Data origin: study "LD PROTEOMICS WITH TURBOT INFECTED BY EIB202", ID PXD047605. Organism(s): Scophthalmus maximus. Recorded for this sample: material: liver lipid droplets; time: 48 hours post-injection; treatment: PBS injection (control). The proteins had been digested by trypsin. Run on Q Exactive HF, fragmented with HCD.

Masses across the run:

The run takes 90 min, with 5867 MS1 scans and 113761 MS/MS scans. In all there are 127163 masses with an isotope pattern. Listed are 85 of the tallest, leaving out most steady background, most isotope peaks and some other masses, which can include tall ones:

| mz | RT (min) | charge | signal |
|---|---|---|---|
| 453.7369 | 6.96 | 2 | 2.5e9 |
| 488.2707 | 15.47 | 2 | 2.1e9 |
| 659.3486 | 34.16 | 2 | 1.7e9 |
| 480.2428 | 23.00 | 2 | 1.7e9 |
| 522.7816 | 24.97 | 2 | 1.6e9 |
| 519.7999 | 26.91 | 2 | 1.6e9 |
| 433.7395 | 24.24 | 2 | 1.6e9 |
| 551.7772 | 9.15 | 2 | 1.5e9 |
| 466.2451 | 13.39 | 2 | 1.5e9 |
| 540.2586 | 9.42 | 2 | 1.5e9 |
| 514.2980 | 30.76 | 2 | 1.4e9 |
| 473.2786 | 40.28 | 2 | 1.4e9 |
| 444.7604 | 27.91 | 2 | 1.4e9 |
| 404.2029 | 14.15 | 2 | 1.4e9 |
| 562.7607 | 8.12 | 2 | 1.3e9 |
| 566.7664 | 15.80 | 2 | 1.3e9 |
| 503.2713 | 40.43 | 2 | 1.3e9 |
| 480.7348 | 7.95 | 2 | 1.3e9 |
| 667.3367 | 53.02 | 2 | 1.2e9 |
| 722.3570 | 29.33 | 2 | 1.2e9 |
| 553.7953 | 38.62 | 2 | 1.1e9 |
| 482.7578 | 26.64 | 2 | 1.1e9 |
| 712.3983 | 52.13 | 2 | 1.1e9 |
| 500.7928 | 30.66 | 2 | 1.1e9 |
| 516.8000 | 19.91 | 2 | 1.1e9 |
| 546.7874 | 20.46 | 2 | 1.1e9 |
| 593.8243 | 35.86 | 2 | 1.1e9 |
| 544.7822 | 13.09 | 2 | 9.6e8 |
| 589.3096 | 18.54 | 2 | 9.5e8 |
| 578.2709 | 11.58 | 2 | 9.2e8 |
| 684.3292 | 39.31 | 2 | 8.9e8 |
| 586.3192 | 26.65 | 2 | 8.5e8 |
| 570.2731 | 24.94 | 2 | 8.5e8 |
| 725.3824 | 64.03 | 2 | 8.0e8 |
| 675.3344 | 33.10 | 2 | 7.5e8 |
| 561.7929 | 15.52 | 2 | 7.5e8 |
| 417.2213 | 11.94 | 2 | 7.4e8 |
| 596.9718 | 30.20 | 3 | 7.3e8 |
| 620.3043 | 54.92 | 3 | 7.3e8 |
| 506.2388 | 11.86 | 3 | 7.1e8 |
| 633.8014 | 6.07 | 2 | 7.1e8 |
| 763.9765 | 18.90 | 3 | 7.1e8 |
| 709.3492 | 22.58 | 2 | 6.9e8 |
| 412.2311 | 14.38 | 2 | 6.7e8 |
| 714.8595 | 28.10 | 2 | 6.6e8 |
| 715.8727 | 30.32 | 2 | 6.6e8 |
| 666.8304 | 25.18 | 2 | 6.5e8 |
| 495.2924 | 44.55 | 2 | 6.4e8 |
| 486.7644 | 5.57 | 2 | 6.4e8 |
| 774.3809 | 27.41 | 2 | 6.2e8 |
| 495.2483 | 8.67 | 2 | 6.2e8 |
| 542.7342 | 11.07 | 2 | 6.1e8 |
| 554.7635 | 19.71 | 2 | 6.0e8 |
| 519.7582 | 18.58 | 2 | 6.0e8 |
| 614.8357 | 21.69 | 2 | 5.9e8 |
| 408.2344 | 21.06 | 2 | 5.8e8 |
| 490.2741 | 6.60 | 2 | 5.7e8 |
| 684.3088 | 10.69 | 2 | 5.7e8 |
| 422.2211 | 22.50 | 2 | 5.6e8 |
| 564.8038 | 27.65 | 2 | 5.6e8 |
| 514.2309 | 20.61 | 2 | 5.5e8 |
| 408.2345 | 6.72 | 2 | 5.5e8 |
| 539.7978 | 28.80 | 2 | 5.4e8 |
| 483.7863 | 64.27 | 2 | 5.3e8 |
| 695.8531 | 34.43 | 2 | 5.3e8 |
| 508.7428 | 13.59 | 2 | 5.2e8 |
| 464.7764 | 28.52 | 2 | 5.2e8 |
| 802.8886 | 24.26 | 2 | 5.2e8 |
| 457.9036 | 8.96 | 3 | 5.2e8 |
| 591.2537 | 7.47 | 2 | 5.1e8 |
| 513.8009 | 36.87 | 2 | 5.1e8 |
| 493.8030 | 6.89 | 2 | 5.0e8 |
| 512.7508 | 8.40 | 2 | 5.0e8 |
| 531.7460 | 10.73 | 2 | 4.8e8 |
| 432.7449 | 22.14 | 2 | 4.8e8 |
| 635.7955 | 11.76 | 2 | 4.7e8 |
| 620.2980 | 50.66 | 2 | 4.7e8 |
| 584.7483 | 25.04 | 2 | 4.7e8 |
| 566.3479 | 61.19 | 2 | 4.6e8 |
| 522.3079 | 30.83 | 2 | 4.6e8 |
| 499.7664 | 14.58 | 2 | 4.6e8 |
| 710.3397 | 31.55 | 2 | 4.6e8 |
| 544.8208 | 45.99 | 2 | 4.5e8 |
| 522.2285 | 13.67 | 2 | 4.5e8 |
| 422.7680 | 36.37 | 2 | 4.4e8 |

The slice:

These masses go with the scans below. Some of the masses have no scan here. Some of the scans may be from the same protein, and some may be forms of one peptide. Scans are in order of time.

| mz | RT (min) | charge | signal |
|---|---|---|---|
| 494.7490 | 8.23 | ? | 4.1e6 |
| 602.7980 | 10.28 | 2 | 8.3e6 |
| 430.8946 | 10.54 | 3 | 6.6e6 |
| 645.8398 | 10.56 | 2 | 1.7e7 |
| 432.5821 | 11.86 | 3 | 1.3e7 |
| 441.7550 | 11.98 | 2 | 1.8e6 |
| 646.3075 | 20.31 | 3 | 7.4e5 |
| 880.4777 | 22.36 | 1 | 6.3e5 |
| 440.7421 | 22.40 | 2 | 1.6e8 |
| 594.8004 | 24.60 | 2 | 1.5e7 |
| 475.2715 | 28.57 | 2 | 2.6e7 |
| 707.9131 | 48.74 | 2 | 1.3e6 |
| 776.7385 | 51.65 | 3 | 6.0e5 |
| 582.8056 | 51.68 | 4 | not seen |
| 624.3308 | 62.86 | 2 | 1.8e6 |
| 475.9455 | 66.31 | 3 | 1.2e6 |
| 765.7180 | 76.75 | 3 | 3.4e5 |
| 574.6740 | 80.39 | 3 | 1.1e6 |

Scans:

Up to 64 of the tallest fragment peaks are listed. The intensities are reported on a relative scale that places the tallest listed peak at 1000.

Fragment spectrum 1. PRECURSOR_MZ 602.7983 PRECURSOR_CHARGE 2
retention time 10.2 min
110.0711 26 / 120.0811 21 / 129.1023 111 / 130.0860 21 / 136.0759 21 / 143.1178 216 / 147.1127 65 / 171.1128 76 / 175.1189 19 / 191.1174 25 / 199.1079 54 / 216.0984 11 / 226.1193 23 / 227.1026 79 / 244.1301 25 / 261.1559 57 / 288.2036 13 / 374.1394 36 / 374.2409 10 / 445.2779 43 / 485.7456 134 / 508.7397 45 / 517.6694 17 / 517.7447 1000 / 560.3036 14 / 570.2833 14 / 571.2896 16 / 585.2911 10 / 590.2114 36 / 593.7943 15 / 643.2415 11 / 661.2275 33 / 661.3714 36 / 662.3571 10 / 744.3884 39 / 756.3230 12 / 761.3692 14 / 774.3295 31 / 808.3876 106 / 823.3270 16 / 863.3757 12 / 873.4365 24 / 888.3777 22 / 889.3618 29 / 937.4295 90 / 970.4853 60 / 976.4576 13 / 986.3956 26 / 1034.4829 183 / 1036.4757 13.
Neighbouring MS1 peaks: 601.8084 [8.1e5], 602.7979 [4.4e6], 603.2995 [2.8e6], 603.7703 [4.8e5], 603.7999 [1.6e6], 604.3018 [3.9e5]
Sequence: AVPEM(+15.99)TDALNK [99%]
From: Electron transfer flavoprotein subunit alpha (ETFA, A0A2U9BVX4)
Fragment annotation:
110.0711 26 <?> / 120.0811 21 <?> / 129.1023 111 <y1-18> / 130.0860 21 <y1-17> / 136.0759 21 <?> / 143.1178 216 <a2> / 147.1127 65 <y1> / 171.1128 76 <b2> / 175.1189 19 <?> / 191.1174 25 <?> / 199.1079 54 <PE-28 internal> / 216.0984 11 <?> / 226.1193 23 <?> / 227.1026 79 <PE internal> / 244.1301 25 <y2-17> / 261.1559 57 <y2> / 288.2036 13 <?> / 374.1394 36 <PEM(+15.99) internal> / 374.2409 10 <y3> / 445.2779 43 <y4> / 485.7456 134 <y9-64(2+)> / 508.7397 45 <y9-18(2+)> / 517.6694 17 <?> / 517.7447 1000 <y9(2+)> / 560.3036 14 <y5> / 570.2833 14 <?> / 571.2896 16 <?> / 585.2911 10 <?> / 590.2114 36 <PEM(+15.99)TD internal> / 593.7943 15 <precursor-18(2+)> / 643.2415 11 <?> / 661.2275 33 <?> / 661.3714 36 <?> / 662.3571 10 <?> / 744.3884 39 <y7-64> / 756.3230 12 <?> / 761.3692 14 <?> / 774.3295 31 <?> / 808.3876 106 <y7> / 823.3270 16 <?> / 863.3757 12 <?> / 873.4365 24 <y8-64> / 888.3777 22 <?> / 889.3618 29 <?> / 937.4295 90 <y8> / 970.4853 60 <y9-64> / 976.4576 13 <?> / 986.3956 26 <?> / 1034.4829 183 <y9> / 1036.4757 13 <?>.

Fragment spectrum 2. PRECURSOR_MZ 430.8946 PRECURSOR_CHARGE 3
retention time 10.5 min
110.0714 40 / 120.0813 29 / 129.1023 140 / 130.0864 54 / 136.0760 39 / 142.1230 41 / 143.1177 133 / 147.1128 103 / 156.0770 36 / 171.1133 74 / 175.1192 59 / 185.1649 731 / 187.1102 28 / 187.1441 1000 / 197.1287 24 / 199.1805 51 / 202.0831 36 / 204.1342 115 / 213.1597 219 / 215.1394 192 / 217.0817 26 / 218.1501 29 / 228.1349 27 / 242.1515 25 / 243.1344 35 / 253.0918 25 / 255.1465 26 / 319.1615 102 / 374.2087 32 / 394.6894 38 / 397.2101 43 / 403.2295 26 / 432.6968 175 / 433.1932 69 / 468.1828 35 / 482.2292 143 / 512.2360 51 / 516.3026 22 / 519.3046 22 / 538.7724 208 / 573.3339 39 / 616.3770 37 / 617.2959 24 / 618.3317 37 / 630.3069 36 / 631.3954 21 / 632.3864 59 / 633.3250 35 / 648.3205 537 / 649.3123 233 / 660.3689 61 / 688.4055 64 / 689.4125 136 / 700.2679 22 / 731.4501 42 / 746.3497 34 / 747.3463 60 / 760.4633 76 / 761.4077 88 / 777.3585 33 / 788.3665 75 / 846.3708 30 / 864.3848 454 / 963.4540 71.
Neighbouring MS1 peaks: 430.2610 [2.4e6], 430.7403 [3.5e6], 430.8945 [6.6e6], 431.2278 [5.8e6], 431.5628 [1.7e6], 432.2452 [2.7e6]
Sequence: TILVSQHDSYK [99%]
From: Electron transfer flavoprotein subunit alpha (ETFA, A0A2U9BVX4)
Fragment annotation:
110.0714 40 <imm. H> / 120.0813 29 <?> / 129.1023 140 <y1-18> / 130.0864 54 <y1-17> / 136.0760 39 <imm. Y> / 142.1230 41 <?> / 143.1177 133 <?> / 147.1128 103 <y1> / 156.0770 36 <?> / 171.1133 74 <?> / 175.1192 59 <?> / 185.1649 731 <LV-28 internal> / 187.1102 28 <?> / 187.1441 1000 <a2> / 197.1287 24 <b2-18> / 199.1805 51 <?> / 202.0831 36 <?> / 204.1342 115 <?> / 213.1597 219 <LV internal> / 215.1394 192 <b2> / 217.0817 26 <?> / 218.1501 29 <?> / 228.1349 27 <?> / 242.1515 25 <?> / 243.1344 35 <?> / 253.0918 25 <HD internal> / 255.1465 26 <?> / 319.1615 102 <?> / 374.2087 32 <?> / 394.6894 38 <?> / 397.2101 43 <y3> / 403.2295 26 <?> / 432.6968 175 <y7(2+)> / 433.1932 69 <?> / 468.1828 35 <SQHD internal> / 482.2292 143 <y8(2+)> / 512.2360 51 <y4> / 516.3026 22 <?> / 519.3046 22 <?> / 538.7724 208 <y9(2+)> / 573.3339 39 <?> / 616.3770 37 <?> / 617.2959 24 <?> / 618.3317 37 <?> / 630.3069 36 <?> / 631.3954 21 <?> / 632.3864 59 <?> / 633.3250 35 <?> / 648.3205 537 <?> / 649.3123 233 <?> / 660.3689 61 <?> / 688.4055 64 <?> / 689.4125 136 <?> / 700.2679 22 <?> / 731.4501 42 <?> / 746.3497 34 <?> / 747.3463 60 <?> / 760.4633 76 <?> / 761.4077 88 <?> / 777.3585 33 <y6> / 788.3665 75 <?> / 846.3708 30 <y7-18> / 864.3848 454 <y7> / 963.4540 71 <y8>.

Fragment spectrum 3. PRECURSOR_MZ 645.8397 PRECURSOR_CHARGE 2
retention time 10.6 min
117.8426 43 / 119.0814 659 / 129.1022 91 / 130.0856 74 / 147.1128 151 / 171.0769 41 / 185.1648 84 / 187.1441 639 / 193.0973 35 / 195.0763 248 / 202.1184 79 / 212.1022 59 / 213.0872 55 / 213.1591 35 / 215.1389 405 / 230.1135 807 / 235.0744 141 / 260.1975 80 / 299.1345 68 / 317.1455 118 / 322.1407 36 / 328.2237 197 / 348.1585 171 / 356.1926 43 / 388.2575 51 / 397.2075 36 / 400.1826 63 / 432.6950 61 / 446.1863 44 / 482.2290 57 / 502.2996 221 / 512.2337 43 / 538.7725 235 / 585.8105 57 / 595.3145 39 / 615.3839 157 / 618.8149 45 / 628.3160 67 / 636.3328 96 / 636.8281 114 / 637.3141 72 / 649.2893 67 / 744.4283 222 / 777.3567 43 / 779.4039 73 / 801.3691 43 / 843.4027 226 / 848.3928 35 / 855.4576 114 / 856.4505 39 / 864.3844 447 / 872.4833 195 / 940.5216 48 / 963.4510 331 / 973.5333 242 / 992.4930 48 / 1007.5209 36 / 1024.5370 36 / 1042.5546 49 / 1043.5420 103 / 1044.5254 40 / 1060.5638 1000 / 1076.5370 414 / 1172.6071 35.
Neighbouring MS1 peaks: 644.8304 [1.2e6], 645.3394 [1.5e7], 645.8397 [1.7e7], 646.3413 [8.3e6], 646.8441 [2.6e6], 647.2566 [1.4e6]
Same neutral mass as scan 2, at another charge and at about the same time. Shared peaks include that scan's y3, y4, y6, y7, y7(2+), y8, y8(2+) and y9(2+).
Sequence: TILVSQHDSYK [99%]
From: Electron transfer flavoprotein subunit alpha (ETFA, A0A2U9BVX4)
Fragment annotation:
117.8426 43 <?> / 119.0814 659 <?> / 129.1022 91 <y1-18> / 130.0856 74 <y1-17> / 147.1128 151 <y1> / 171.0769 41 <?> / 185.1648 84 <?> / 187.1441 639 <a2> / 193.0973 35 <?> / 195.0763 248 <?> / 202.1184 79 <?> / 212.1022 59 <?> / 213.0872 55 <?> / 213.1591 35 <?> / 215.1389 405 <b2> / 230.1135 807 <?> / 235.0744 141 <?> / 260.1975 80 <?> / 299.1345 68 <?> / 317.1455 118 <?> / 322.1407 36 <?> / 328.2237 197 <b3> / 348.1585 171 <?> / 356.1926 43 <?> / 388.2575 51 <?> / 397.2075 36 <y3> / 400.1826 63 <?> / 432.6950 61 <y7(2+)> / 446.1863 44 <?> / 482.2290 57 <y8(2+)> / 502.2996 221 <?> / 512.2337 43 <y4> / 538.7725 235 <y9(2+)> / 585.8105 57 <?> / 595.3145 39 <y10(2+)> / 615.3839 157 <?> / 618.8149 45 <?> / 628.3160 67 <?> / 636.3328 96 <?> / 636.8281 114 <precursor-18(2+)> / 637.3141 72 <?> / 649.2893 67 <y5> / 744.4283 222 <?> / 777.3567 43 <y6> / 779.4039 73 <?> / 801.3691 43 <?> / 843.4027 226 <?> / 848.3928 35 <?> / 855.4576 114 <?> / 856.4505 39 <?> / 864.3844 447 <y7> / 872.4833 195 <?> / 940.5216 48 <?> / 963.4510 331 <y8> / 973.5333 242 <?> / 992.4930 48 <?> / 1007.5209 36 <?> / 1024.5370 36 <?> / 1042.5546 49 <?> / 1043.5420 103 <?> / 1044.5254 40 <?> / 1060.5638 1000 <?> / 1076.5370 414 <y9> / 1172.6071 35 <?>.
Probable co-eluting peptide: TQSTQEINQLK [z=2] - b2 (230.1135) | y2 (260.1975) | b3 (317.1455) | y3 (388.2575) | y4 (502.2996) | y5 (615.3839) | y6 (744.4283) | y7 (872.4833) | y8 (973.5333) | y9 (1060.5638)

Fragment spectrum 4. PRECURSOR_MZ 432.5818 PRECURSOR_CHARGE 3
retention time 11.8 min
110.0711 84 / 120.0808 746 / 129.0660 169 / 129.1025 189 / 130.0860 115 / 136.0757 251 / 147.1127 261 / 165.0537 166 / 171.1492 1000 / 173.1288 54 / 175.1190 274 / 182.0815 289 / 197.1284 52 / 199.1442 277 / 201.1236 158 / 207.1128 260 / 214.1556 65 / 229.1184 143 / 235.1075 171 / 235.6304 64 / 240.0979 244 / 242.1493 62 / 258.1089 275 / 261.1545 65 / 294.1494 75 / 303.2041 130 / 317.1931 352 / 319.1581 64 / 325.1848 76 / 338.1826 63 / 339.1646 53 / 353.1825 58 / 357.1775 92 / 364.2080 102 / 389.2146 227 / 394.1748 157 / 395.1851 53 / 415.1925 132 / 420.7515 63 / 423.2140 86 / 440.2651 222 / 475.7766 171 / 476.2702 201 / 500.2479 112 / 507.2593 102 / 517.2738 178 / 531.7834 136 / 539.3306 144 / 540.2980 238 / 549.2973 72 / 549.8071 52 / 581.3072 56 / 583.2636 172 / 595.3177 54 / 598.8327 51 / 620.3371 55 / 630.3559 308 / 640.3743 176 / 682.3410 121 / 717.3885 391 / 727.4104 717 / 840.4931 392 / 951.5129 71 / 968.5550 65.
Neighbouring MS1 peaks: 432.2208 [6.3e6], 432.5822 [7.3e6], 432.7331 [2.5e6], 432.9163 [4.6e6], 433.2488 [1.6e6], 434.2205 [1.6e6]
Sequence: VVEQISTVHGVK [99%]
From: Electron transfer flavoprotein subunit alpha (ETFA, A0A2U9BVX4)
Fragment annotation:
110.0711 84 <imm. H> / 120.0808 746 <?> / 129.0660 169 <?> / 129.1025 189 <y1-18> / 130.0860 115 <y1-17> / 136.0757 251 <?> / 147.1127 261 <y1> / 165.0537 166 <?> / 171.1492 1000 <a2> / 173.1288 54 <IS-28 internal> / 175.1190 274 <?> / 182.0815 289 <?> / 197.1284 52 <?> / 199.1442 277 <b2> / 201.1236 158 <IS internal> / 207.1128 260 <?> / 214.1556 65 <QI-28 internal> / 229.1184 143 <VE internal> / 235.1075 171 <?> / 235.6304 64 <?> / 240.0979 244 <EQ-18 internal> / 242.1493 62 <QI internal> / 258.1089 275 <EQ internal> / 261.1545 65 <?> / 294.1494 75 <?> / 303.2041 130 <y3> / 317.1931 352 <?> / 319.1581 64 <?> / 325.1848 76 <?> / 338.1826 63 <TVH internal> / 339.1646 53 <VEQ-18 internal> / 353.1825 58 <?> / 357.1775 92 <VEQ internal> / 364.2080 102 <y7(2+)> / 389.2146 227 <?> / 394.1748 157 <?> / 395.1851 53 <?> / 415.1925 132 <?> / 420.7515 63 <y8(2+)> / 423.2140 86 <?> / 440.2651 222 <y4> / 475.7766 171 <y9-18(2+)> / 476.2702 201 <y9-17(2+)> / 500.2479 112 <?> / 507.2593 102 <?> / 517.2738 178 <b10-17(2+)> / 531.7834 136 <?> / 539.3306 144 <y5> / 540.2980 238 <y10-18(2+)> / 549.2973 72 <y10(2+)> / 549.8071 52 <?> / 581.3072 56 <?> / 583.2636 172 <?> / 595.3177 54 <?> / 598.8327 51 <y11(2+)> / 620.3371 55 <?> / 630.3559 308 <?> / 640.3743 176 <y6> / 682.3410 121 <?> / 717.3885 391 <?> / 727.4104 717 <y7> / 840.4931 392 <y8> / 951.5129 71 <?> / 968.5550 65 <y9>.

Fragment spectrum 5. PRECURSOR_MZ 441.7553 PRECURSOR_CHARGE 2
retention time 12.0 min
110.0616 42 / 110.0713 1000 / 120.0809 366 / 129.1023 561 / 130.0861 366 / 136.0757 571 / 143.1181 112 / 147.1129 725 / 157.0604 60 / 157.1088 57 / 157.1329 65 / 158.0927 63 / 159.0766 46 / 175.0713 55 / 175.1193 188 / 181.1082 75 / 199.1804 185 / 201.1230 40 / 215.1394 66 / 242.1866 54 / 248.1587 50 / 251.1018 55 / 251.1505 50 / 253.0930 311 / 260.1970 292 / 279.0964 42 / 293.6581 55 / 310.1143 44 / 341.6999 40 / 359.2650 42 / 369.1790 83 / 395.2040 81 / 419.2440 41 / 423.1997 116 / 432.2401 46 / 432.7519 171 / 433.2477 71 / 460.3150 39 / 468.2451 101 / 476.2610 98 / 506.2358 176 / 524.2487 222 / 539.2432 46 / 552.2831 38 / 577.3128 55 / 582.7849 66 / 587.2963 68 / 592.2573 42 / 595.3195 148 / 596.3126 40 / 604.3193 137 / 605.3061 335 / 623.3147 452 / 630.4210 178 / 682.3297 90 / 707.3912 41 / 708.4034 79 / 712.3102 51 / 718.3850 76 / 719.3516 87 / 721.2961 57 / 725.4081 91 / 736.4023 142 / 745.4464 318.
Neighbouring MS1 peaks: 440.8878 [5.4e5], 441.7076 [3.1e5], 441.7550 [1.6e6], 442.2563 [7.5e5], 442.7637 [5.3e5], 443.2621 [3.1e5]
Sequence: HDSIAVIK [99%]
From: Uncharacterized protein (F2P81_012485, A0A6A4SND5)
Fragment annotation:
110.0616 42 <?> / 110.0713 1000 <imm. H> / 120.0809 366 <?> / 129.1023 561 <y1-18> / 130.0861 366 <y1-17> / 136.0757 571 <?> / 143.1181 112 <?> / 147.1129 725 <y1> / 157.0604 60 <?> / 157.1088 57 <?> / 157.1329 65 <?> / 158.0927 63 <?> / 159.0766 46 <?> / 175.0713 55 <?> / 175.1193 188 <?> / 181.1082 75 <?> / 199.1804 185 <?> / 201.1230 40 <SI internal> / 215.1394 66 <?> / 242.1866 54 <y2-18> / 248.1587 50 <?> / 251.1018 55 <?> / 251.1505 50 <?> / 253.0930 311 <b2> / 260.1970 292 <y2> / 279.0964 42 <?> / 293.6581 55 <?> / 310.1143 44 <?> / 341.6999 40 <?> / 359.2650 42 <y3> / 369.1790 83 <?> / 395.2040 81 <?> / 419.2440 41 <?> / 423.1997 116 <?> / 432.2401 46 <?> / 432.7519 171 <precursor-18(2+)> / 433.2477 71 <precursor-17(2+)> / 460.3150 39 <?> / 468.2451 101 <?> / 476.2610 98 <?> / 506.2358 176 <b5-18> / 524.2487 222 <b5> / 539.2432 46 <?> / 552.2831 38 <?> / 577.3128 55 <?> / 582.7849 66 <?> / 587.2963 68 <?> / 592.2573 42 <?> / 595.3195 148 <a6> / 596.3126 40 <?> / 604.3193 137 <?> / 605.3061 335 <b6-18> / 623.3147 452 <b6> / 630.4210 178 <y6> / 682.3297 90 <?> / 707.3912 41 <?> / 708.4034 79 <a7> / 712.3102 51 <?> / 718.3850 76 <b7-18> / 719.3516 87 <?> / 721.2961 57 <?> / 725.4081 91 <?> / 736.4023 142 <b7> / 745.4464 318 <y7>.

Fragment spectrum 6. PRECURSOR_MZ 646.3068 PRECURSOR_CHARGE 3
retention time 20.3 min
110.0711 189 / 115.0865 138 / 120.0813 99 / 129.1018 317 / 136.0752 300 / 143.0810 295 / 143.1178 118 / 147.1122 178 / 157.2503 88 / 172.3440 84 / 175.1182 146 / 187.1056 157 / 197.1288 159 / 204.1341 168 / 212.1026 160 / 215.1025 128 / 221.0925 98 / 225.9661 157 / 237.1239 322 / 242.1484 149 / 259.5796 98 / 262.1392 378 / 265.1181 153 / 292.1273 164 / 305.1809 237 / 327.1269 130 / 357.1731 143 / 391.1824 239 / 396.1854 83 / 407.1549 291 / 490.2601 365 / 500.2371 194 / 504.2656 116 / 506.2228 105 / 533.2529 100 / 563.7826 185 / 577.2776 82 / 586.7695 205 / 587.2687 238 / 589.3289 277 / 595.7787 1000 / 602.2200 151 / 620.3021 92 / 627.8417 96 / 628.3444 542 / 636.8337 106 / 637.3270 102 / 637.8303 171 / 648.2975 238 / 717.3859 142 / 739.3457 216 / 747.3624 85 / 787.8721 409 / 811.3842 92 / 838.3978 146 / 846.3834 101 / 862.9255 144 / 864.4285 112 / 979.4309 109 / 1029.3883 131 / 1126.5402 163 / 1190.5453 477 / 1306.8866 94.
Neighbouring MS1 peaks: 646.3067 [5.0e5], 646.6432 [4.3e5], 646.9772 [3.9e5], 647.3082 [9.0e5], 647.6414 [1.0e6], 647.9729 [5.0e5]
Sequence: AAVDAGYVPNDM(+15.99)QVGQTGK [99%]
From: Electron transfer flavoprotein subunit alpha (ETFA, A0A2U9BVX4)
Fragment annotation:
110.0711 189 <?> / 115.0865 138 <a2> / 120.0813 99 <?> / 129.1018 317 <y1-18> / 136.0752 300 <imm. Y> / 143.0810 295 <b2> / 143.1178 118 <?> / 147.1122 178 <y1> / 157.2503 88 <?> / 172.3440 84 <?> / 175.1182 146 <?> / 187.1056 157 <y2-17> / 197.1288 159 <VP internal> / 204.1341 168 <y2> / 212.1026 160 <PN internal> / 215.1025 128 <VD internal> / 221.0925 98 <GY internal> / 225.9661 157 <?> / 237.1239 322 <y5-17(2+)> / 242.1484 149 <b3> / 259.5796 98 <?> / 262.1392 378 <?> / 265.1181 153 <?> / 292.1273 164 <AGY internal> / 305.1809 237 <y3> / 327.1269 130 <PND internal> / 357.1731 143 <b4> / 391.1824 239 <?> / 396.1854 83 <?> / 407.1549 291 <DAGY internal> / 490.2601 365 <y5> / 500.2371 194 <?> / 504.2656 116 <?> / 506.2228 105 <?> / 533.2529 100 <?> / 563.7826 185 <?> / 577.2776 82 <?> / 586.7695 205 <y11-18(2+)> / 587.2687 238 <y11-17(2+)> / 589.3289 277 <y6> / 595.7787 1000 <y11(2+)> / 602.2200 151 <PNDM(+15.99)Q internal> / 620.3021 92 <a7> / 627.8417 96 <?> / 628.3444 542 <?> / 636.8337 106 <?> / 637.3270 102 <?> / 637.8303 171 <?> / 648.2975 238 <b7> / 717.3859 142 <y7> / 739.3457 216 <?> / 747.3624 85 <b8> / 787.8721 409 <?> / 811.3842 92 <?> / 838.3978 146 <?> / 846.3834 101 <?> / 862.9255 144 <?> / 864.4285 112 <y8> / 979.4309 109 <?> / 1029.3883 131 <?> / 1126.5402 163 <y11-64> / 1190.5453 477 <y11> / 1306.8866 94 <?>.

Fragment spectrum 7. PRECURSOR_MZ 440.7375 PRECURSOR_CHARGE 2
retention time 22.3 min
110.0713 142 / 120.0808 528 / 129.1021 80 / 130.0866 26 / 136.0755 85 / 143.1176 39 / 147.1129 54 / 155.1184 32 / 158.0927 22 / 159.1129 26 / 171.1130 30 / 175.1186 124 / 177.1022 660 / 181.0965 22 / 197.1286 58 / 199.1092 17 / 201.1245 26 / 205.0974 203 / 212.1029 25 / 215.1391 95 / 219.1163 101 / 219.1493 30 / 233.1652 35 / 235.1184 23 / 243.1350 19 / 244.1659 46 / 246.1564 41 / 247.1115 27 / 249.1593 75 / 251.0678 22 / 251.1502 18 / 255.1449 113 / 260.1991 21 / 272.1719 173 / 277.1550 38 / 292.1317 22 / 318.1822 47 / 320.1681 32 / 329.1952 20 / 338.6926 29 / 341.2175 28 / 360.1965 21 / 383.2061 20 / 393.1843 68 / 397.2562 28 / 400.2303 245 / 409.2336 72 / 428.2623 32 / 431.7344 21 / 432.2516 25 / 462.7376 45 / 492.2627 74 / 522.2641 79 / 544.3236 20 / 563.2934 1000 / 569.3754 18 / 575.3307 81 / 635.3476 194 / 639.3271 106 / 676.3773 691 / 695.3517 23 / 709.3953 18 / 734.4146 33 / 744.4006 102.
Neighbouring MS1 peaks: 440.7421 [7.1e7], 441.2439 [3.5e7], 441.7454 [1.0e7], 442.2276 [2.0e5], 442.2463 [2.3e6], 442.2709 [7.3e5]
Sequence: GFIYQPR [99%]
From: Insulin (LOC118301540, A0A2U9B879)
Fragment annotation:
110.0713 142 <?> / 120.0808 528 <imm. F> / 129.1021 80 <?> / 130.0866 26 <?> / 136.0755 85 <imm. Y> / 143.1176 39 <?> / 147.1129 54 <?> / 155.1184 32 <?> / 158.0927 22 <y1-17> / 159.1129 26 <?> / 171.1130 30 <?> / 175.1186 124 <y1> / 177.1022 660 <a2> / 181.0965 22 <?> / 197.1286 58 <?> / 199.1092 17 <?> / 201.1245 26 <?> / 205.0974 203 <b2> / 212.1029 25 <?> / 215.1391 95 <?> / 219.1163 101 <?> / 219.1493 30 <?> / 233.1652 35 <?> / 235.1184 23 <?> / 243.1350 19 <?> / 244.1659 46 <?> / 246.1564 41 <?> / 247.1115 27 <?> / 249.1593 75 <IY-28 internal> / 251.0678 22 <?> / 251.1502 18 <?> / 255.1449 113 <y2-17> / 260.1991 21 <?> / 272.1719 173 <y2> / 277.1550 38 <IY internal> / 292.1317 22 <YQ internal> / 318.1822 47 <b3> / 320.1681 32 <?> / 329.1952 20 <?> / 338.6926 29 <y5(2+)> / 341.2175 28 <?> / 360.1965 21 <?> / 383.2061 20 <y3-17> / 393.1843 68 <?> / 397.2562 28 <?> / 400.2303 245 <y3> / 409.2336 72 <?> / 428.2623 32 <?> / 431.7344 21 <precursor-18(2+)> / 432.2516 25 <?> / 462.7376 45 <?> / 492.2627 74 <?> / 522.2641 79 <?> / 544.3236 20 <?> / 563.2934 1000 <y4> / 569.3754 18 <?> / 575.3307 81 <?> / 635.3476 194 <?> / 639.3271 106 <?> / 676.3773 691 <y5> / 695.3517 23 <?> / 709.3953 18 <?> / 734.4146 33 <?> / 744.4006 102 <?>.

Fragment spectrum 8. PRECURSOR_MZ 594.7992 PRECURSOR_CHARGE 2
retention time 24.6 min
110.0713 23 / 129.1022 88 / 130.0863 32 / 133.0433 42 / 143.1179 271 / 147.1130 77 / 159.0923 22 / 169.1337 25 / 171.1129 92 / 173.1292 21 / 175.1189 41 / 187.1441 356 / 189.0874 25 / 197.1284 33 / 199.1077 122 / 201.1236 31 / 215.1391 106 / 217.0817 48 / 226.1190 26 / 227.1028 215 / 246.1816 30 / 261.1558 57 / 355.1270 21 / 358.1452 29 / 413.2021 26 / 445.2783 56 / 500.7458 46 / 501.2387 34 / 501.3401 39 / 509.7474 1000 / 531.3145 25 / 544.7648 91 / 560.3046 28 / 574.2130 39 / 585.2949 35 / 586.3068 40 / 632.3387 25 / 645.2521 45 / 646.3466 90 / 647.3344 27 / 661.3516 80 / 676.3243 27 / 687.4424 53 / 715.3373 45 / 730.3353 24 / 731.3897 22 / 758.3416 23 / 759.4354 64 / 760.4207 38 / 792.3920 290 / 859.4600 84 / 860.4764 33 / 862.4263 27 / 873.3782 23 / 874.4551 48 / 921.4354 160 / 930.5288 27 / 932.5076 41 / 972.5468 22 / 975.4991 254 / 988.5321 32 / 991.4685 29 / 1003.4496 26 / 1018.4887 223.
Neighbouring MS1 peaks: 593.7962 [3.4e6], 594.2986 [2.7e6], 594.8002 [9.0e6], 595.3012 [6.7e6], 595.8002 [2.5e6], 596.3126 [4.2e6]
Relative to scan 1, the neutral mass is about 16.00 Da lighter. Recurring here: scan 1's b2, y1, y2, y4 and y5. Shifted by that mass, divided by the ion's charge: that scan's y7 to 792.3920, y8 to 921.4354, y9 to 1018.4887, y9(2+) to 509.7474.
Sequence: AVPEMTDALNK [99%]
From: Electron transfer flavoprotein subunit alpha (ETFA, A0A2U9BVX4)
Fragment annotation:
110.0713 23 <?> / 129.1022 88 <y1-18> / 130.0863 32 <y1-17> / 133.0433 42 <?> / 143.1179 271 <a2> / 147.1130 77 <y1> / 159.0923 22 <?> / 169.1337 25 <VP-28 internal> / 171.1129 92 <b2> / 173.1292 21 <?> / 175.1189 41 <?> / 187.1441 356 <?> / 189.0874 25 <TD-28 internal> / 197.1284 33 <VP internal> / 199.1077 122 <PE-28 internal> / 201.1236 31 <?> / 215.1391 106 <?> / 217.0817 48 <TD internal> / 226.1190 26 <?> / 227.1028 215 <PE internal> / 246.1816 30 <?> / 261.1558 57 <y2> / 355.1270 21 <?> / 358.1452 29 <PEM internal> / 413.2021 26 <?> / 445.2783 56 <y4> / 500.7458 46 <y9-18(2+)> / 501.2387 34 <y9-17(2+)> / 501.3401 39 <?> / 509.7474 1000 <y9(2+)> / 531.3145 25 <?> / 544.7648 91 <?> / 560.3046 28 <y5> / 574.2130 39 <?> / 585.2949 35 <?> / 586.3068 40 <?> / 632.3387 25 <?> / 645.2521 45 <PEMTDA internal> / 646.3466 90 <?> / 647.3344 27 <?> / 661.3516 80 <y6> / 676.3243 27 <?> / 687.4424 53 <?> / 715.3373 45 <?> / 730.3353 24 <?> / 731.3897 22 <?> / 758.3416 23 <?> / 759.4354 64 <?> / 760.4207 38 <?> / 792.3920 290 <y7> / 859.4600 84 <?> / 860.4764 33 <?> / 862.4263 27 <?> / 873.3782 23 <?> / 874.4551 48 <?> / 921.4354 160 <y8> / 930.5288 27 <?> / 932.5076 41 <?> / 972.5468 22 <?> / 975.4991 254 <?> / 988.5321 32 <?> / 991.4685 29 <?> / 1003.4496 26 <?> / 1018.4887 223 <y9>.

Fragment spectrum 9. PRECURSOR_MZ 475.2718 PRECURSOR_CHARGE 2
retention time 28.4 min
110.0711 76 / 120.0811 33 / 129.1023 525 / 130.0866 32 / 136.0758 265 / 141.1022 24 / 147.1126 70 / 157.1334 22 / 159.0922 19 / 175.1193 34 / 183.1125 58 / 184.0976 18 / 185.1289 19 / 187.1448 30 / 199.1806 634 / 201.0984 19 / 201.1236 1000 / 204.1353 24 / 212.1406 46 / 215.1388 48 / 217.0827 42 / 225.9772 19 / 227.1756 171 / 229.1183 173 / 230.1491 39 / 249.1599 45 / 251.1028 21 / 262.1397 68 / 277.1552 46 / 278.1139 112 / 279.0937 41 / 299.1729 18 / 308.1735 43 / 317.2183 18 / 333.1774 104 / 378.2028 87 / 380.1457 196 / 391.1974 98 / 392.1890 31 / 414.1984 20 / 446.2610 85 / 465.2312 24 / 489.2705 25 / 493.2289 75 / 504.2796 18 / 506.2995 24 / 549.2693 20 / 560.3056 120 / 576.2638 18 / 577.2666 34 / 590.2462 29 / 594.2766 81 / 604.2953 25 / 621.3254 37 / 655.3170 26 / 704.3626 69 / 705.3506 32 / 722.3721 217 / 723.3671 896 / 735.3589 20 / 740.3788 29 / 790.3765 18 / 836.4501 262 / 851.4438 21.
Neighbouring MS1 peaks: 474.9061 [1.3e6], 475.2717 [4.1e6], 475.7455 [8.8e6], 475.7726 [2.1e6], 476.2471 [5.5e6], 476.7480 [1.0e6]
Sequence: LLYNLADK [99%]
From: Electron transfer flavoprotein subunit alpha (ETFA, A0A2U9BVX4)
Fragment annotation:
110.0711 76 <?> / 120.0811 33 <?> / 129.1023 525 <y1-18> / 130.0866 32 <y1-17> / 136.0758 265 <imm. Y> / 141.1022 24 <?> / 147.1126 70 <y1> / 157.1334 22 <LA-28 internal> / 159.0922 19 <?> / 175.1193 34 <?> / 183.1125 58 <?> / 184.0976 18 <?> / 185.1289 19 <LA internal> / 187.1448 30 <?> / 199.1806 634 <a2> / 201.0984 19 <?> / 201.1236 1000 <?> / 204.1353 24 <?> / 212.1406 46 <?> / 215.1388 48 <?> / 217.0827 42 <?> / 225.9772 19 <?> / 227.1756 171 <b2> / 229.1183 173 <?> / 230.1491 39 <?> / 249.1599 45 <LY-28 internal> / 251.1028 21 <?> / 262.1397 68 <y2> / 277.1552 46 <LY internal> / 278.1139 112 <YN internal> / 279.0937 41 <?> / 299.1729 18 <NLA internal> / 308.1735 43 <?> / 317.2183 18 <?> / 333.1774 104 <y3> / 378.2028 87 <?> / 380.1457 196 <?> / 391.1974 98 <LYN internal> / 392.1890 31 <?> / 414.1984 20 <NLAD internal> / 446.2610 85 <y4> / 465.2312 24 <?> / 489.2705 25 <?> / 493.2289 75 <?> / 504.2796 18 <b4> / 506.2995 24 <?> / 549.2693 20 <?> / 560.3056 120 <y5> / 576.2638 18 <?> / 577.2666 34 <?> / 590.2462 29 <?> / 594.2766 81 <?> / 604.2953 25 <?> / 621.3254 37 <?> / 655.3170 26 <?> / 704.3626 69 <?> / 705.3506 32 <y6-18> / 722.3721 217 <?> / 723.3671 896 <y6> / 735.3589 20 <?> / 740.3788 29 <?> / 790.3765 18 <?> / 836.4501 262 <y7> / 851.4438 21 <?>.

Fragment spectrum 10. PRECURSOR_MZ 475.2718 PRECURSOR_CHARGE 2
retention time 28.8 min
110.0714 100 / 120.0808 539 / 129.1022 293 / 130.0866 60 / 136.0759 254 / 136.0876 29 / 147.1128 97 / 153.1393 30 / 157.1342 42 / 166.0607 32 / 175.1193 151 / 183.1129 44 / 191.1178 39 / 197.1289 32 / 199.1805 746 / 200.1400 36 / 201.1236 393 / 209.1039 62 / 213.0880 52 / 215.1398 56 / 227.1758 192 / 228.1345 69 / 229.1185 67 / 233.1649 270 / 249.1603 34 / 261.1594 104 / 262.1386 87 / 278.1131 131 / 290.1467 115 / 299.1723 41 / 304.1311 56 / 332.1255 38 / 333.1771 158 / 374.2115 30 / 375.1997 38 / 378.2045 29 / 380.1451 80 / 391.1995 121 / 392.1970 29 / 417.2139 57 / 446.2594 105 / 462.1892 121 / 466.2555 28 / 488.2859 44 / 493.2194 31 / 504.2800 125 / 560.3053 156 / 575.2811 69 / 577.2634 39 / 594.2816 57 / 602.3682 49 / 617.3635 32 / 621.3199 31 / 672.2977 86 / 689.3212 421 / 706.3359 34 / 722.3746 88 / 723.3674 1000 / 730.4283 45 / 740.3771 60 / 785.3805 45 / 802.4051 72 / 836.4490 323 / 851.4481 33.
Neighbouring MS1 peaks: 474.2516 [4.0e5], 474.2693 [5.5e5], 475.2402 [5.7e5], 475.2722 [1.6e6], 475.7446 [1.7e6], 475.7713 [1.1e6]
The same precursor as scan 9 and at about the same time. The peaks in common include scan 9's b4, y1, y2, y3, y4, y5, y6 and y7.
Sequence: LLYNLADK [99%]
From: Electron transfer flavoprotein subunit alpha (ETFA, A0A2U9BVX4)
Fragment annotation:
110.0714 100 <?> / 120.0808 539 <?> / 129.1022 293 <y1-18> / 130.0866 60 <y1-17> / 136.0759 254 <imm. Y> / 136.0876 29 <?> / 147.1128 97 <y1> / 153.1393 30 <?> / 157.1342 42 <?> / 166.0607 32 <?> / 175.1193 151 <?> / 183.1129 44 <?> / 191.1178 39 <?> / 197.1289 32 <?> / 199.1805 746 <a2> / 200.1400 36 <NL-28 internal> / 201.1236 393 <?> / 209.1039 62 <?> / 213.0880 52 <?> / 215.1398 56 <?> / 227.1758 192 <b2> / 228.1345 69 <NL internal> / 229.1185 67 <?> / 233.1649 270 <?> / 249.1603 34 <?> / 261.1594 104 <?> / 262.1386 87 <y2> / 278.1131 131 <YN internal> / 290.1467 115 <?> / 299.1723 41 <NLA internal> / 304.1311 56 <?> / 332.1255 38 <?> / 333.1771 158 <y3> / 374.2115 30 <?> / 375.1997 38 <?> / 378.2045 29 <?> / 380.1451 80 <?> / 391.1995 121 <LYN internal> / 392.1970 29 <?> / 417.2139 57 <?> / 446.2594 105 <y4> / 462.1892 121 <?> / 466.2555 28 <?> / 488.2859 44 <?> / 493.2194 31 <?> / 504.2800 125 <b4> / 560.3053 156 <y5> / 575.2811 69 <?> / 577.2634 39 <?> / 594.2816 57 <?> / 602.3682 49 <?> / 617.3635 32 <b5> / 621.3199 31 <?> / 672.2977 86 <?> / 689.3212 421 <?> / 706.3359 34 <y6-17> / 722.3746 88 <?> / 723.3674 1000 <y6> / 730.4283 45 <?> / 740.3771 60 <?> / 785.3805 45 <?> / 802.4051 72 <?> / 836.4490 323 <y7> / 851.4481 33 <?>.

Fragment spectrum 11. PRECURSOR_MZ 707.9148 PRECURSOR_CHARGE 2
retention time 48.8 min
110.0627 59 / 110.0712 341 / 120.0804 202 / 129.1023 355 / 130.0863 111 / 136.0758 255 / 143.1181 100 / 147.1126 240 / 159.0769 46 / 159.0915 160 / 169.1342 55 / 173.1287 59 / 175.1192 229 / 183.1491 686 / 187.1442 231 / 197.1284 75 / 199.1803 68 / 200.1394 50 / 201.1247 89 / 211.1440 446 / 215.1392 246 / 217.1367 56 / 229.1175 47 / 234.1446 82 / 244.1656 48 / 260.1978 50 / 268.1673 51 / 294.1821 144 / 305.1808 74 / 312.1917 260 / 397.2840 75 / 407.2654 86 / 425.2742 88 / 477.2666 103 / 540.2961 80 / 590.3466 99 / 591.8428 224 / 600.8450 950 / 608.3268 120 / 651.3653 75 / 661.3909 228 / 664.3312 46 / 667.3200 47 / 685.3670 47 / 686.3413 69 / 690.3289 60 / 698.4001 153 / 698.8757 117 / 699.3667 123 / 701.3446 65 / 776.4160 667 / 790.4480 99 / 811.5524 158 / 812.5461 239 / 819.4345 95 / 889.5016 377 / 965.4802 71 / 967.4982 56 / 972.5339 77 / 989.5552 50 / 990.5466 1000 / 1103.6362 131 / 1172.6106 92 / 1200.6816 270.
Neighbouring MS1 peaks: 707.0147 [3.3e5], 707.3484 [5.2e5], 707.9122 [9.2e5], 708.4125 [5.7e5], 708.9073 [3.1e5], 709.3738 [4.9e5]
Sequence: LTPITLN(+0.98)AITAASK [99%]
From: Electron transfer flavoprotein subunit alpha (ETFA, A0A2U9BVX4)
Fragment annotation:
110.0627 59 <?> / 110.0712 341 <?> / 120.0804 202 <?> / 129.1023 355 <y1-18> / 130.0863 111 <y1-17> / 136.0758 255 <?> / 143.1181 100 <?> / 147.1126 240 <y1> / 159.0769 46 <AS internal> / 159.0915 160 <?> / 169.1342 55 <?> / 173.1287 59 <?> / 175.1192 229 <?> / 183.1491 686 <PI-28 internal> / 187.1442 231 <a2> / 197.1284 75 <b2-18> / 199.1803 68 <?> / 200.1394 50 <?> / 201.1247 89 <LN(+0.98)-28 internal> / 211.1440 446 <PI internal> / 215.1392 246 <b2> / 217.1367 56 <?> / 229.1175 47 <LN(+0.98) internal> / 234.1446 82 <y2> / 244.1656 48 <?> / 260.1978 50 <?> / 268.1673 51 <?> / 294.1821 144 <b3-18> / 305.1808 74 <y3> / 312.1917 260 <b3> / 397.2840 75 <a4> / 407.2654 86 <b4-18> / 425.2742 88 <b4> / 477.2666 103 <y5> / 540.2961 80 <?> / 590.3466 99 <y6> / 591.8428 224 <y12-18(2+)> / 600.8450 950 <y12(2+)> / 608.3268 120 <?> / 651.3653 75 <y13(2+)> / 661.3909 228 <y7> / 664.3312 46 <?> / 667.3200 47 <?> / 685.3670 47 <?> / 686.3413 69 <?> / 690.3289 60 <?> / 698.4001 153 <?> / 698.8757 117 <?> / 699.3667 123 <?> / 701.3446 65 <?> / 776.4160 667 <y8> / 790.4480 99 <?> / 811.5524 158 <?> / 812.5461 239 <?> / 819.4345 95 <?> / 889.5016 377 <y9> / 965.4802 71 <?> / 967.4982 56 <?> / 972.5339 77 <y10-18> / 989.5552 50 <?> / 990.5466 1000 <y10> / 1103.6362 131 <y11> / 1172.6106 92 <?> / 1200.6816 270 <y12>.

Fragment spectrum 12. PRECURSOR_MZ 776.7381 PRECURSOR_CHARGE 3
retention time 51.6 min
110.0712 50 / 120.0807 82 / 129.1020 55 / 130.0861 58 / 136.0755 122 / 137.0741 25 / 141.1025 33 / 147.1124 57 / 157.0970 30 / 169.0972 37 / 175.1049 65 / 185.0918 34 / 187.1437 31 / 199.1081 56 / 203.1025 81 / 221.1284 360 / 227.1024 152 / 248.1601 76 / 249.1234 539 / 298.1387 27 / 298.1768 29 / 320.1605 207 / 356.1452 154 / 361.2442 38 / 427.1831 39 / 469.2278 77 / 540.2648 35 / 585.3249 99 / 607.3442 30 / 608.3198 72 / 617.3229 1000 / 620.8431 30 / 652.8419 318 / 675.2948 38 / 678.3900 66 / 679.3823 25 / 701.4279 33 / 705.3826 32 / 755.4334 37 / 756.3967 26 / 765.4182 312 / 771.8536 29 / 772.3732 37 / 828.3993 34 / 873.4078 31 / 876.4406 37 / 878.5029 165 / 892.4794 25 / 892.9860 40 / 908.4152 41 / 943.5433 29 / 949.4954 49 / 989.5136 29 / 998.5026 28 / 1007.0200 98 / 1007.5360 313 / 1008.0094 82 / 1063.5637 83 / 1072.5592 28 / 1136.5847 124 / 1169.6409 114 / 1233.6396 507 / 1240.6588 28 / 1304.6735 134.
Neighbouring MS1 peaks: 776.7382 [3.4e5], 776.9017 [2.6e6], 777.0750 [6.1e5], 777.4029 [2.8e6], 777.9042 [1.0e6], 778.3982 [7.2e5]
Sequence: TTLDNSSTVHYAGLIHQLVMK [90%]
From: Roadblock/LAMTOR2 domain-containing protein (dynlrb1, A0A8D2ZXH2)
Fragment annotation:
110.0712 50 <imm. H> / 120.0807 82 <?> / 129.1020 55 <y1-18> / 130.0861 58 <y1-17> / 136.0755 122 <imm. Y> / 137.0741 25 <?> / 141.1025 33 <?> / 147.1124 57 <y1> / 157.0970 30 <?> / 169.0972 37 <?> / 175.1049 65 <a2> / 185.0918 34 <b2-18> / 187.1437 31 <?> / 199.1081 56 <?> / 203.1025 81 <b2> / 221.1284 360 <?> / 227.1024 152 <?> / 248.1601 76 <?> / 249.1234 539 <?> / 298.1387 27 <?> / 298.1768 29 <b3-18> / 320.1605 207 <?> / 356.1452 154 <?> / 361.2442 38 <?> / 427.1831 39 <?> / 469.2278 77 <?> / 540.2648 35 <?> / 585.3249 99 <?> / 607.3442 30 <?> / 608.3198 72 <?> / 617.3229 1000 <?> / 620.8431 30 <?> / 652.8419 318 <?> / 675.2948 38 <?> / 678.3900 66 <?> / 679.3823 25 <?> / 701.4279 33 <?> / 705.3826 32 <y12(2+)> / 755.4334 37 <y6> / 756.3967 26 <?> / 765.4182 312 <?> / 771.8536 29 <?> / 772.3732 37 <?> / 828.3993 34 <?> / 873.4078 31 <?> / 876.4406 37 <?> / 878.5029 165 <?> / 892.4794 25 <y16(2+)> / 892.9860 40 <y16(2+)+i> / 908.4152 41 <?> / 943.5433 29 <?> / 949.4954 49 <y17(2+)> / 989.5136 29 <?> / 998.5026 28 <y18-17(2+)> / 1007.0200 98 <y18(2+)> / 1007.5360 313 <?> / 1008.0094 82 <?> / 1063.5637 83 <y19(2+)> / 1072.5592 28 <?> / 1136.5847 124 <?> / 1169.6409 114 <?> / 1233.6396 507 <?> / 1240.6588 28 <?> / 1304.6735 134 <?>.
Probable co-eluting peptide: TFAPEEISAM(+15.99)VLTK [z=2] - y2 (248.1601) | b2 (249.1234) | b3 (320.1605) | y3 (361.2442) | y5 (607.3442) | b6 (675.2948) | y6 (678.3900) | y7 (765.4182) | y8 (878.5029) | y10 (1136.5847) | y11 (1233.6396) | y12 (1304.6735)

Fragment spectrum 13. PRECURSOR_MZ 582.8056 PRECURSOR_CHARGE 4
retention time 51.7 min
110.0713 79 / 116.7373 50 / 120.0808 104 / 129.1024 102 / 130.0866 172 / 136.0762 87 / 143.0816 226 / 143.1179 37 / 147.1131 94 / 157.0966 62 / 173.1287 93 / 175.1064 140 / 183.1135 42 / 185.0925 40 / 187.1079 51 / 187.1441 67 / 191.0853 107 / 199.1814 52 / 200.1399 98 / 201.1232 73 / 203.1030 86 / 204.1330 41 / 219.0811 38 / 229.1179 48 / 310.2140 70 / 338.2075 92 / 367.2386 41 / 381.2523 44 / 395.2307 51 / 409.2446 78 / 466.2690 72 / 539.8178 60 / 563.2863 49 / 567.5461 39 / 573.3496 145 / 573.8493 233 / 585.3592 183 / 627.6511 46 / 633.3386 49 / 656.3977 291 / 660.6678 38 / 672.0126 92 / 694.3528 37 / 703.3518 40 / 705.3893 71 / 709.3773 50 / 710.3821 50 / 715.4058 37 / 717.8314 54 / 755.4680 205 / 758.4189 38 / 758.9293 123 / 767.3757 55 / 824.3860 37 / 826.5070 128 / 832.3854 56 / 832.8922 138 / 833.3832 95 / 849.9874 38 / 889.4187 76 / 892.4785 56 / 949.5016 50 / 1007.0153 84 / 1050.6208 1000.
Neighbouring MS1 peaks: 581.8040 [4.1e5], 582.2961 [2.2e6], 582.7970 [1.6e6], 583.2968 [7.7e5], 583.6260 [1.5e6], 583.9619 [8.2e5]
The same neutral mass as scan 12, at another charge and at about the same time. Shared peaks include scan 12's b2, y1, y12(2+), y16(2+), y17(2+) and y18(2+).
Sequence: TTLDNSSTVHYAGLIHQLVMK [90%]
From: Roadblock/LAMTOR2 domain-containing protein (dynlrb1, A0A8D2ZXH2)
Fragment annotation:
110.0713 79 <imm. H> / 116.7373 50 <?> / 120.0808 104 <?> / 129.1024 102 <y1-18> / 130.0866 172 <y1-17> / 136.0762 87 <imm. Y> / 143.0816 226 <?> / 143.1179 37 <?> / 147.1131 94 <y1> / 157.0966 62 <?> / 173.1287 93 <?> / 175.1064 140 <a2> / 183.1135 42 <?> / 185.0925 40 <b2-18> / 187.1079 51 <?> / 187.1441 67 <?> / 191.0853 107 <?> / 199.1814 52 <?> / 200.1399 98 <?> / 201.1232 73 <?> / 203.1030 86 <b2> / 204.1330 41 <?> / 219.0811 38 <?> / 229.1179 48 <?> / 310.2140 70 <?> / 338.2075 92 <?> / 367.2386 41 <?> / 381.2523 44 <?> / 395.2307 51 <?> / 409.2446 78 <?> / 466.2690 72 <?> / 539.8178 60 <?> / 563.2863 49 <?> / 567.5461 39 <?> / 573.3496 145 <?> / 573.8493 233 <?> / 585.3592 183 <?> / 627.6511 46 <?> / 633.3386 49 <y17(3+)> / 656.3977 291 <?> / 660.6678 38 <?> / 672.0126 92 <?> / 694.3528 37 <?> / 703.3518 40 <?> / 705.3893 71 <y12(2+)> / 709.3773 50 <y19(3+)> / 710.3821 50 <?> / 715.4058 37 <?> / 717.8314 54 <?> / 755.4680 205 <?> / 758.4189 38 <?> / 758.9293 123 <?> / 767.3757 55 <?> / 824.3860 37 <?> / 826.5070 128 <?> / 832.3854 56 <?> / 832.8922 138 <?> / 833.3832 95 <?> / 849.9874 38 <?> / 889.4187 76 <?> / 892.4785 56 <y16(2+)> / 949.5016 50 <y17(2+)> / 1007.0153 84 <y18(2+)> / 1050.6208 1000 <?>.

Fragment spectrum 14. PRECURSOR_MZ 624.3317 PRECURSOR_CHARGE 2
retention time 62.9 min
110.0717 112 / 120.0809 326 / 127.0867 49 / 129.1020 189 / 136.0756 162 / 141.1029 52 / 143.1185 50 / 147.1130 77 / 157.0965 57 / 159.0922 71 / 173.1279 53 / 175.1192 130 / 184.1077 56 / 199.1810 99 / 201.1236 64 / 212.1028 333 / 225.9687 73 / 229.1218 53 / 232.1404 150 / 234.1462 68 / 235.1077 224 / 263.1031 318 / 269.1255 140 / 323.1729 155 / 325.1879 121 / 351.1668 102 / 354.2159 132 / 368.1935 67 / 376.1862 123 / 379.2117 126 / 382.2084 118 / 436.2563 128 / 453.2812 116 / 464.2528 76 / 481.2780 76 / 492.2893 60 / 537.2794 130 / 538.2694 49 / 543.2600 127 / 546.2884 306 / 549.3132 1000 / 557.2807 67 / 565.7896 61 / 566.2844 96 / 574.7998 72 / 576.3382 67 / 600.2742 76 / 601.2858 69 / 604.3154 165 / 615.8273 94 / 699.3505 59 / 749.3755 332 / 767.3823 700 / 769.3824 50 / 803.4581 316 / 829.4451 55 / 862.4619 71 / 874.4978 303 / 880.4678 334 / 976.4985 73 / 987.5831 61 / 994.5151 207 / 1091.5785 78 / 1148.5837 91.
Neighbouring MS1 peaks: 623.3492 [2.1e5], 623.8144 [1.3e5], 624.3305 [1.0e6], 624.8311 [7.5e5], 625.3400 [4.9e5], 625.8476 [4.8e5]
Sequence: VGPNLW(+31.99)GLFGR [90%]
From: Cytochrome c domain-containing protein (F2P81_021135, A0A6A4S2K4)
Fragment annotation:
110.0717 112 <?> / 120.0809 326 <imm. F> / 127.0867 49 <?> / 129.1020 189 <a2> / 136.0756 162 <?> / 141.1029 52 <?> / 143.1185 50 <?> / 147.1130 77 <?> / 157.0965 57 <b2> / 159.0922 71 <imm. W> / 173.1279 53 <?> / 175.1192 130 <y1> / 184.1077 56 <PN-28 internal> / 199.1810 99 <?> / 201.1236 64 <?> / 212.1028 333 <PN internal> / 225.9687 73 <?> / 229.1218 53 <?> / 232.1404 150 <y2> / 234.1462 68 <?> / 235.1077 224 <?> / 263.1031 318 <?> / 269.1255 140 <GPN internal> / 323.1729 155 <?> / 325.1879 121 <PNL internal> / 351.1668 102 <b4-17> / 354.2159 132 <?> / 368.1935 67 <b4> / 376.1862 123 <?> / 379.2117 126 <y3> / 382.2084 118 <GPNL internal> / 436.2563 128 <?> / 453.2812 116 <a5> / 464.2528 76 <b5-17> / 481.2780 76 <b5> / 492.2893 60 <y4> / 537.2794 130 <?> / 538.2694 49 <?> / 543.2600 127 <PNLW(+31.99) internal> / 546.2884 306 <y9(2+)> / 549.3132 1000 <y5> / 557.2807 67 <?> / 565.7896 61 <?> / 566.2844 96 <y10-17(2+)> / 574.7998 72 <y10(2+)> / 576.3382 67 <?> / 600.2742 76 <PNLW(+31.99)G internal> / 601.2858 69 <?> / 604.3154 165 <?> / 615.8273 94 <precursor-17(2+)> / 699.3505 59 <b6> / 749.3755 332 <?> / 767.3823 700 <y6> / 769.3824 50 <?> / 803.4581 316 <?> / 829.4451 55 <?> / 862.4619 71 <?> / 874.4978 303 <?> / 880.4678 334 <y7> / 976.4985 73 <?> / 987.5831 61 <?> / 994.5151 207 <y8> / 1091.5785 78 <y9> / 1148.5837 91 <y10>.

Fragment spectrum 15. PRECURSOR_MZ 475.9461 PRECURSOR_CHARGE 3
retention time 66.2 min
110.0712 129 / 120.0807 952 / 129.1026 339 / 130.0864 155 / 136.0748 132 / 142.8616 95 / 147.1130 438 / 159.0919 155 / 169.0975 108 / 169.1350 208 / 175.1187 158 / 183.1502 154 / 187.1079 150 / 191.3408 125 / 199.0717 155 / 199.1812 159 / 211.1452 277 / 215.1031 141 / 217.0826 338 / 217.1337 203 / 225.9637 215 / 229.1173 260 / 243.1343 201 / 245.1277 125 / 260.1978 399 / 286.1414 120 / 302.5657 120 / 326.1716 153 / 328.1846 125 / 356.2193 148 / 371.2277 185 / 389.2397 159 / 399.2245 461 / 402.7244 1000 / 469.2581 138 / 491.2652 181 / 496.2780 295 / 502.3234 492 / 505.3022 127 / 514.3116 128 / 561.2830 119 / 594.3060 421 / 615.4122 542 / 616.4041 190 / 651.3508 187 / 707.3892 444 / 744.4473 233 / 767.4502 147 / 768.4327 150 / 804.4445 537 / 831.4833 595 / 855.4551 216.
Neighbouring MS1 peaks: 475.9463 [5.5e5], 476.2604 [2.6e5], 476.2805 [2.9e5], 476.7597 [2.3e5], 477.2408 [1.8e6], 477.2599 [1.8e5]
Sequence: LDVAPVSEIIEIK [99%]
From: Electron transfer flavoprotein subunit alpha (ETFA, A0A2U9BVX4)
Fragment annotation:
110.0712 129 <?> / 120.0807 952 <?> / 129.1026 339 <y1-18> / 130.0864 155 <y1-17> / 136.0748 132 <?> / 142.8616 95 <?> / 147.1130 438 <y1> / 159.0919 155 <?> / 169.0975 108 <?> / 169.1350 208 <?> / 175.1187 158 <?> / 183.1502 154 <?> / 187.1079 150 <?> / 191.3408 125 <?> / 199.0717 155 <?> / 199.1812 159 <?> / 211.1452 277 <?> / 215.1031 141 <?> / 217.0826 338 <?> / 217.1337 203 <?> / 225.9637 215 <?> / 229.1173 260 <b2> / 243.1343 201 <?> / 245.1277 125 <?> / 260.1978 399 <y2> / 286.1414 120 <DVA internal> / 302.5657 120 <?> / 326.1716 153 <?> / 328.1846 125 <b3> / 356.2193 148 <EII internal> / 371.2277 185 <y3-18> / 389.2397 159 <y3> / 399.2245 461 <b4> / 402.7244 1000 <?> / 469.2581 138 <?> / 491.2652 181 <?> / 496.2780 295 <b5> / 502.3234 492 <y4> / 505.3022 127 <y9-18(2+)> / 514.3116 128 <y9(2+)> / 561.2830 119 <?> / 594.3060 421 <?> / 615.4122 542 <y5> / 616.4041 190 <?> / 651.3508 187 <?> / 707.3892 444 <?> / 744.4473 233 <y6> / 767.4502 147 <?> / 768.4327 150 <?> / 804.4445 537 <?> / 831.4833 595 <y7> / 855.4551 216 <?>.

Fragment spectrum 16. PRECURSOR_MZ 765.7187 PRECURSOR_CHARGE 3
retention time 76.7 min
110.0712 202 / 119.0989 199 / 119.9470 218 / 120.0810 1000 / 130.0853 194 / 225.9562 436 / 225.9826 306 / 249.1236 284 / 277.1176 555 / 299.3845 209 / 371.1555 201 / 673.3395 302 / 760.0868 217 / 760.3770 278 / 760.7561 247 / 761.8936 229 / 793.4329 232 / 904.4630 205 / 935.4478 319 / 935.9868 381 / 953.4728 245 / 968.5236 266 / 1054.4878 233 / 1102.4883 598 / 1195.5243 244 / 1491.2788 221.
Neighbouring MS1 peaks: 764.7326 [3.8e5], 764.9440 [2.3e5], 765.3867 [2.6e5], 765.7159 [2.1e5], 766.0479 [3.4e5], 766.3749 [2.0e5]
Sequence: unassigned

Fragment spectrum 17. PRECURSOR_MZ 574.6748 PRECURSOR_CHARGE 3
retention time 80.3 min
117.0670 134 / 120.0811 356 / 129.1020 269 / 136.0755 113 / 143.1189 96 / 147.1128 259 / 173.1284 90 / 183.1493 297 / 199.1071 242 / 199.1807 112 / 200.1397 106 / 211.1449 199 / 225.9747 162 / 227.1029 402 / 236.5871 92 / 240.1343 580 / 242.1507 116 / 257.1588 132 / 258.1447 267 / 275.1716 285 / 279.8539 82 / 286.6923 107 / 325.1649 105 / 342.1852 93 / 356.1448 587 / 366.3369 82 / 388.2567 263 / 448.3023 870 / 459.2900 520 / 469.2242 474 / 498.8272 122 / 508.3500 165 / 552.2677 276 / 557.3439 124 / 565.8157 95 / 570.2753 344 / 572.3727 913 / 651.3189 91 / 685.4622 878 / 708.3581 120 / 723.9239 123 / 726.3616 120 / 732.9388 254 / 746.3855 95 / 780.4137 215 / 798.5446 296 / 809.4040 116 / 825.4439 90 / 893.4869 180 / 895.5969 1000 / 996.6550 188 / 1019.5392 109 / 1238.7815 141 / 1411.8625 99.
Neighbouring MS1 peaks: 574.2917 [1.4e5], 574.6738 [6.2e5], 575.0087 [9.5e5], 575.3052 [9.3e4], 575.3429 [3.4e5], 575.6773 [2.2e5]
Sequence: GSLPEELTPLILAIQK [99%]
From: Electron transfer flavoprotein subunit alpha (ETFA, A0A2U9BVX4)
Fragment annotation:
117.0670 134 <a2> / 120.0811 356 <?> / 129.1020 269 <y1-18> / 136.0755 113 <?> / 143.1189 96 <?> / 147.1128 259 <y1> / 173.1284 90 <?> / 183.1493 297 <LP-28 internal> / 199.1071 242 <TP internal> / 199.1807 112 <?> / 200.1397 106 <?> / 211.1449 199 <LP internal> / 225.9747 162 <?> / 227.1029 402 <PE internal> / 236.5871 92 <?> / 240.1343 580 <b3-18> / 242.1507 116 <IQ internal> / 257.1588 132 <y2-18> / 258.1447 267 <b3> / 275.1716 285 <y2> / 279.8539 82 <?> / 286.6923 107 <y5(2+)> / 325.1649 105 <?> / 342.1852 93 <?> / 356.1448 587 <PEE internal> / 366.3369 82 <?> / 388.2567 263 <y3> / 448.3023 870 <y8(2+)> / 459.2900 520 <y4> / 469.2242 474 <?> / 498.8272 122 <y9(2+)> / 508.3500 165 <PLILA internal> / 552.2677 276 <?> / 557.3439 124 <?> / 565.8157 95 <?> / 570.2753 344 <PEELT internal> / 572.3727 913 <y5> / 651.3189 91 <?> / 685.4622 878 <y6> / 708.3581 120 <b7-18> / 723.9239 123 <y13-18(2+)> / 726.3616 120 <b7> / 732.9388 254 <y13(2+)> / 746.3855 95 <?> / 780.4137 215 <?> / 798.5446 296 <y7> / 809.4040 116 <b8-18> / 825.4439 90 <?> / 893.4869 180 <?> / 895.5969 1000 <y8> / 996.6550 188 <y9> / 1019.5392 109 <b10-18> / 1238.7815 141 <y11> / 1411.8625 99 <?>.

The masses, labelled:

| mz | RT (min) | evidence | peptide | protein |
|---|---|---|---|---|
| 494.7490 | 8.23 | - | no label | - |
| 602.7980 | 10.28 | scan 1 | AVPEM(+15.99)TDALNK | ETFA |
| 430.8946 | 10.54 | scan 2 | TILVSQHDSYK | ETFA |
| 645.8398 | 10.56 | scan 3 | TILVSQHDSYK | ETFA |
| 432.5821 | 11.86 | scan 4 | VVEQISTVHGVK | ETFA |
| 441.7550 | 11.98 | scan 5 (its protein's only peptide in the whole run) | HDSIAVIK | Uncharacterized protein (A0A6A4SND5) (rests on one peptide) |
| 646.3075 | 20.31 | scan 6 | AAVDAGYVPNDM(+15.99)QVGQTGK | ETFA |
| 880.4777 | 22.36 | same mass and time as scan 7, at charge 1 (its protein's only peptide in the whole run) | GFIYQPR | Insulin (A0A2U9B879) (rests on one peptide) |
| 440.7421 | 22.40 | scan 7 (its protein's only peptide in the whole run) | GFIYQPR | Insulin (A0A2U9B879) (rests on one peptide) |
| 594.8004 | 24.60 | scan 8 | AVPEMTDALNK | ETFA |
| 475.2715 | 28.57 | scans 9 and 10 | LLYNLADK | ETFA |
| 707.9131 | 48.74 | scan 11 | LTPITLN(+0.98)AITAASK | ETFA |
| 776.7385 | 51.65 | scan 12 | TTLDNSSTVHYAGLIHQLVMK | dynlrb1 |
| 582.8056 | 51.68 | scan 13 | TTLDNSSTVHYAGLIHQLVMK | dynlrb1 |
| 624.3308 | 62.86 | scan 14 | VGPNLW(+31.99)GLFGR | Cytochrome c domain-containing protein (A0A6A4S2K4) |
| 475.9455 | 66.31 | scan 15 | LDVAPVSEIIEIK | ETFA |
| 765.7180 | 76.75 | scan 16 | no label | - |
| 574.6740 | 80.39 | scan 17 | GSLPEELTPLILAIQK | ETFA |

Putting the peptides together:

- Scans 1, 2, 3, 4, 6, 8, 9, 10, 11, 15 and 17: 8 peptides of Electron transfer flavoprotein subunit alpha (ETFA, A0A2U9BVX4). These scans cover residues 34-47, 64-102, 128-140, 234-241, 251-269 and 323-333 of its 333 residues.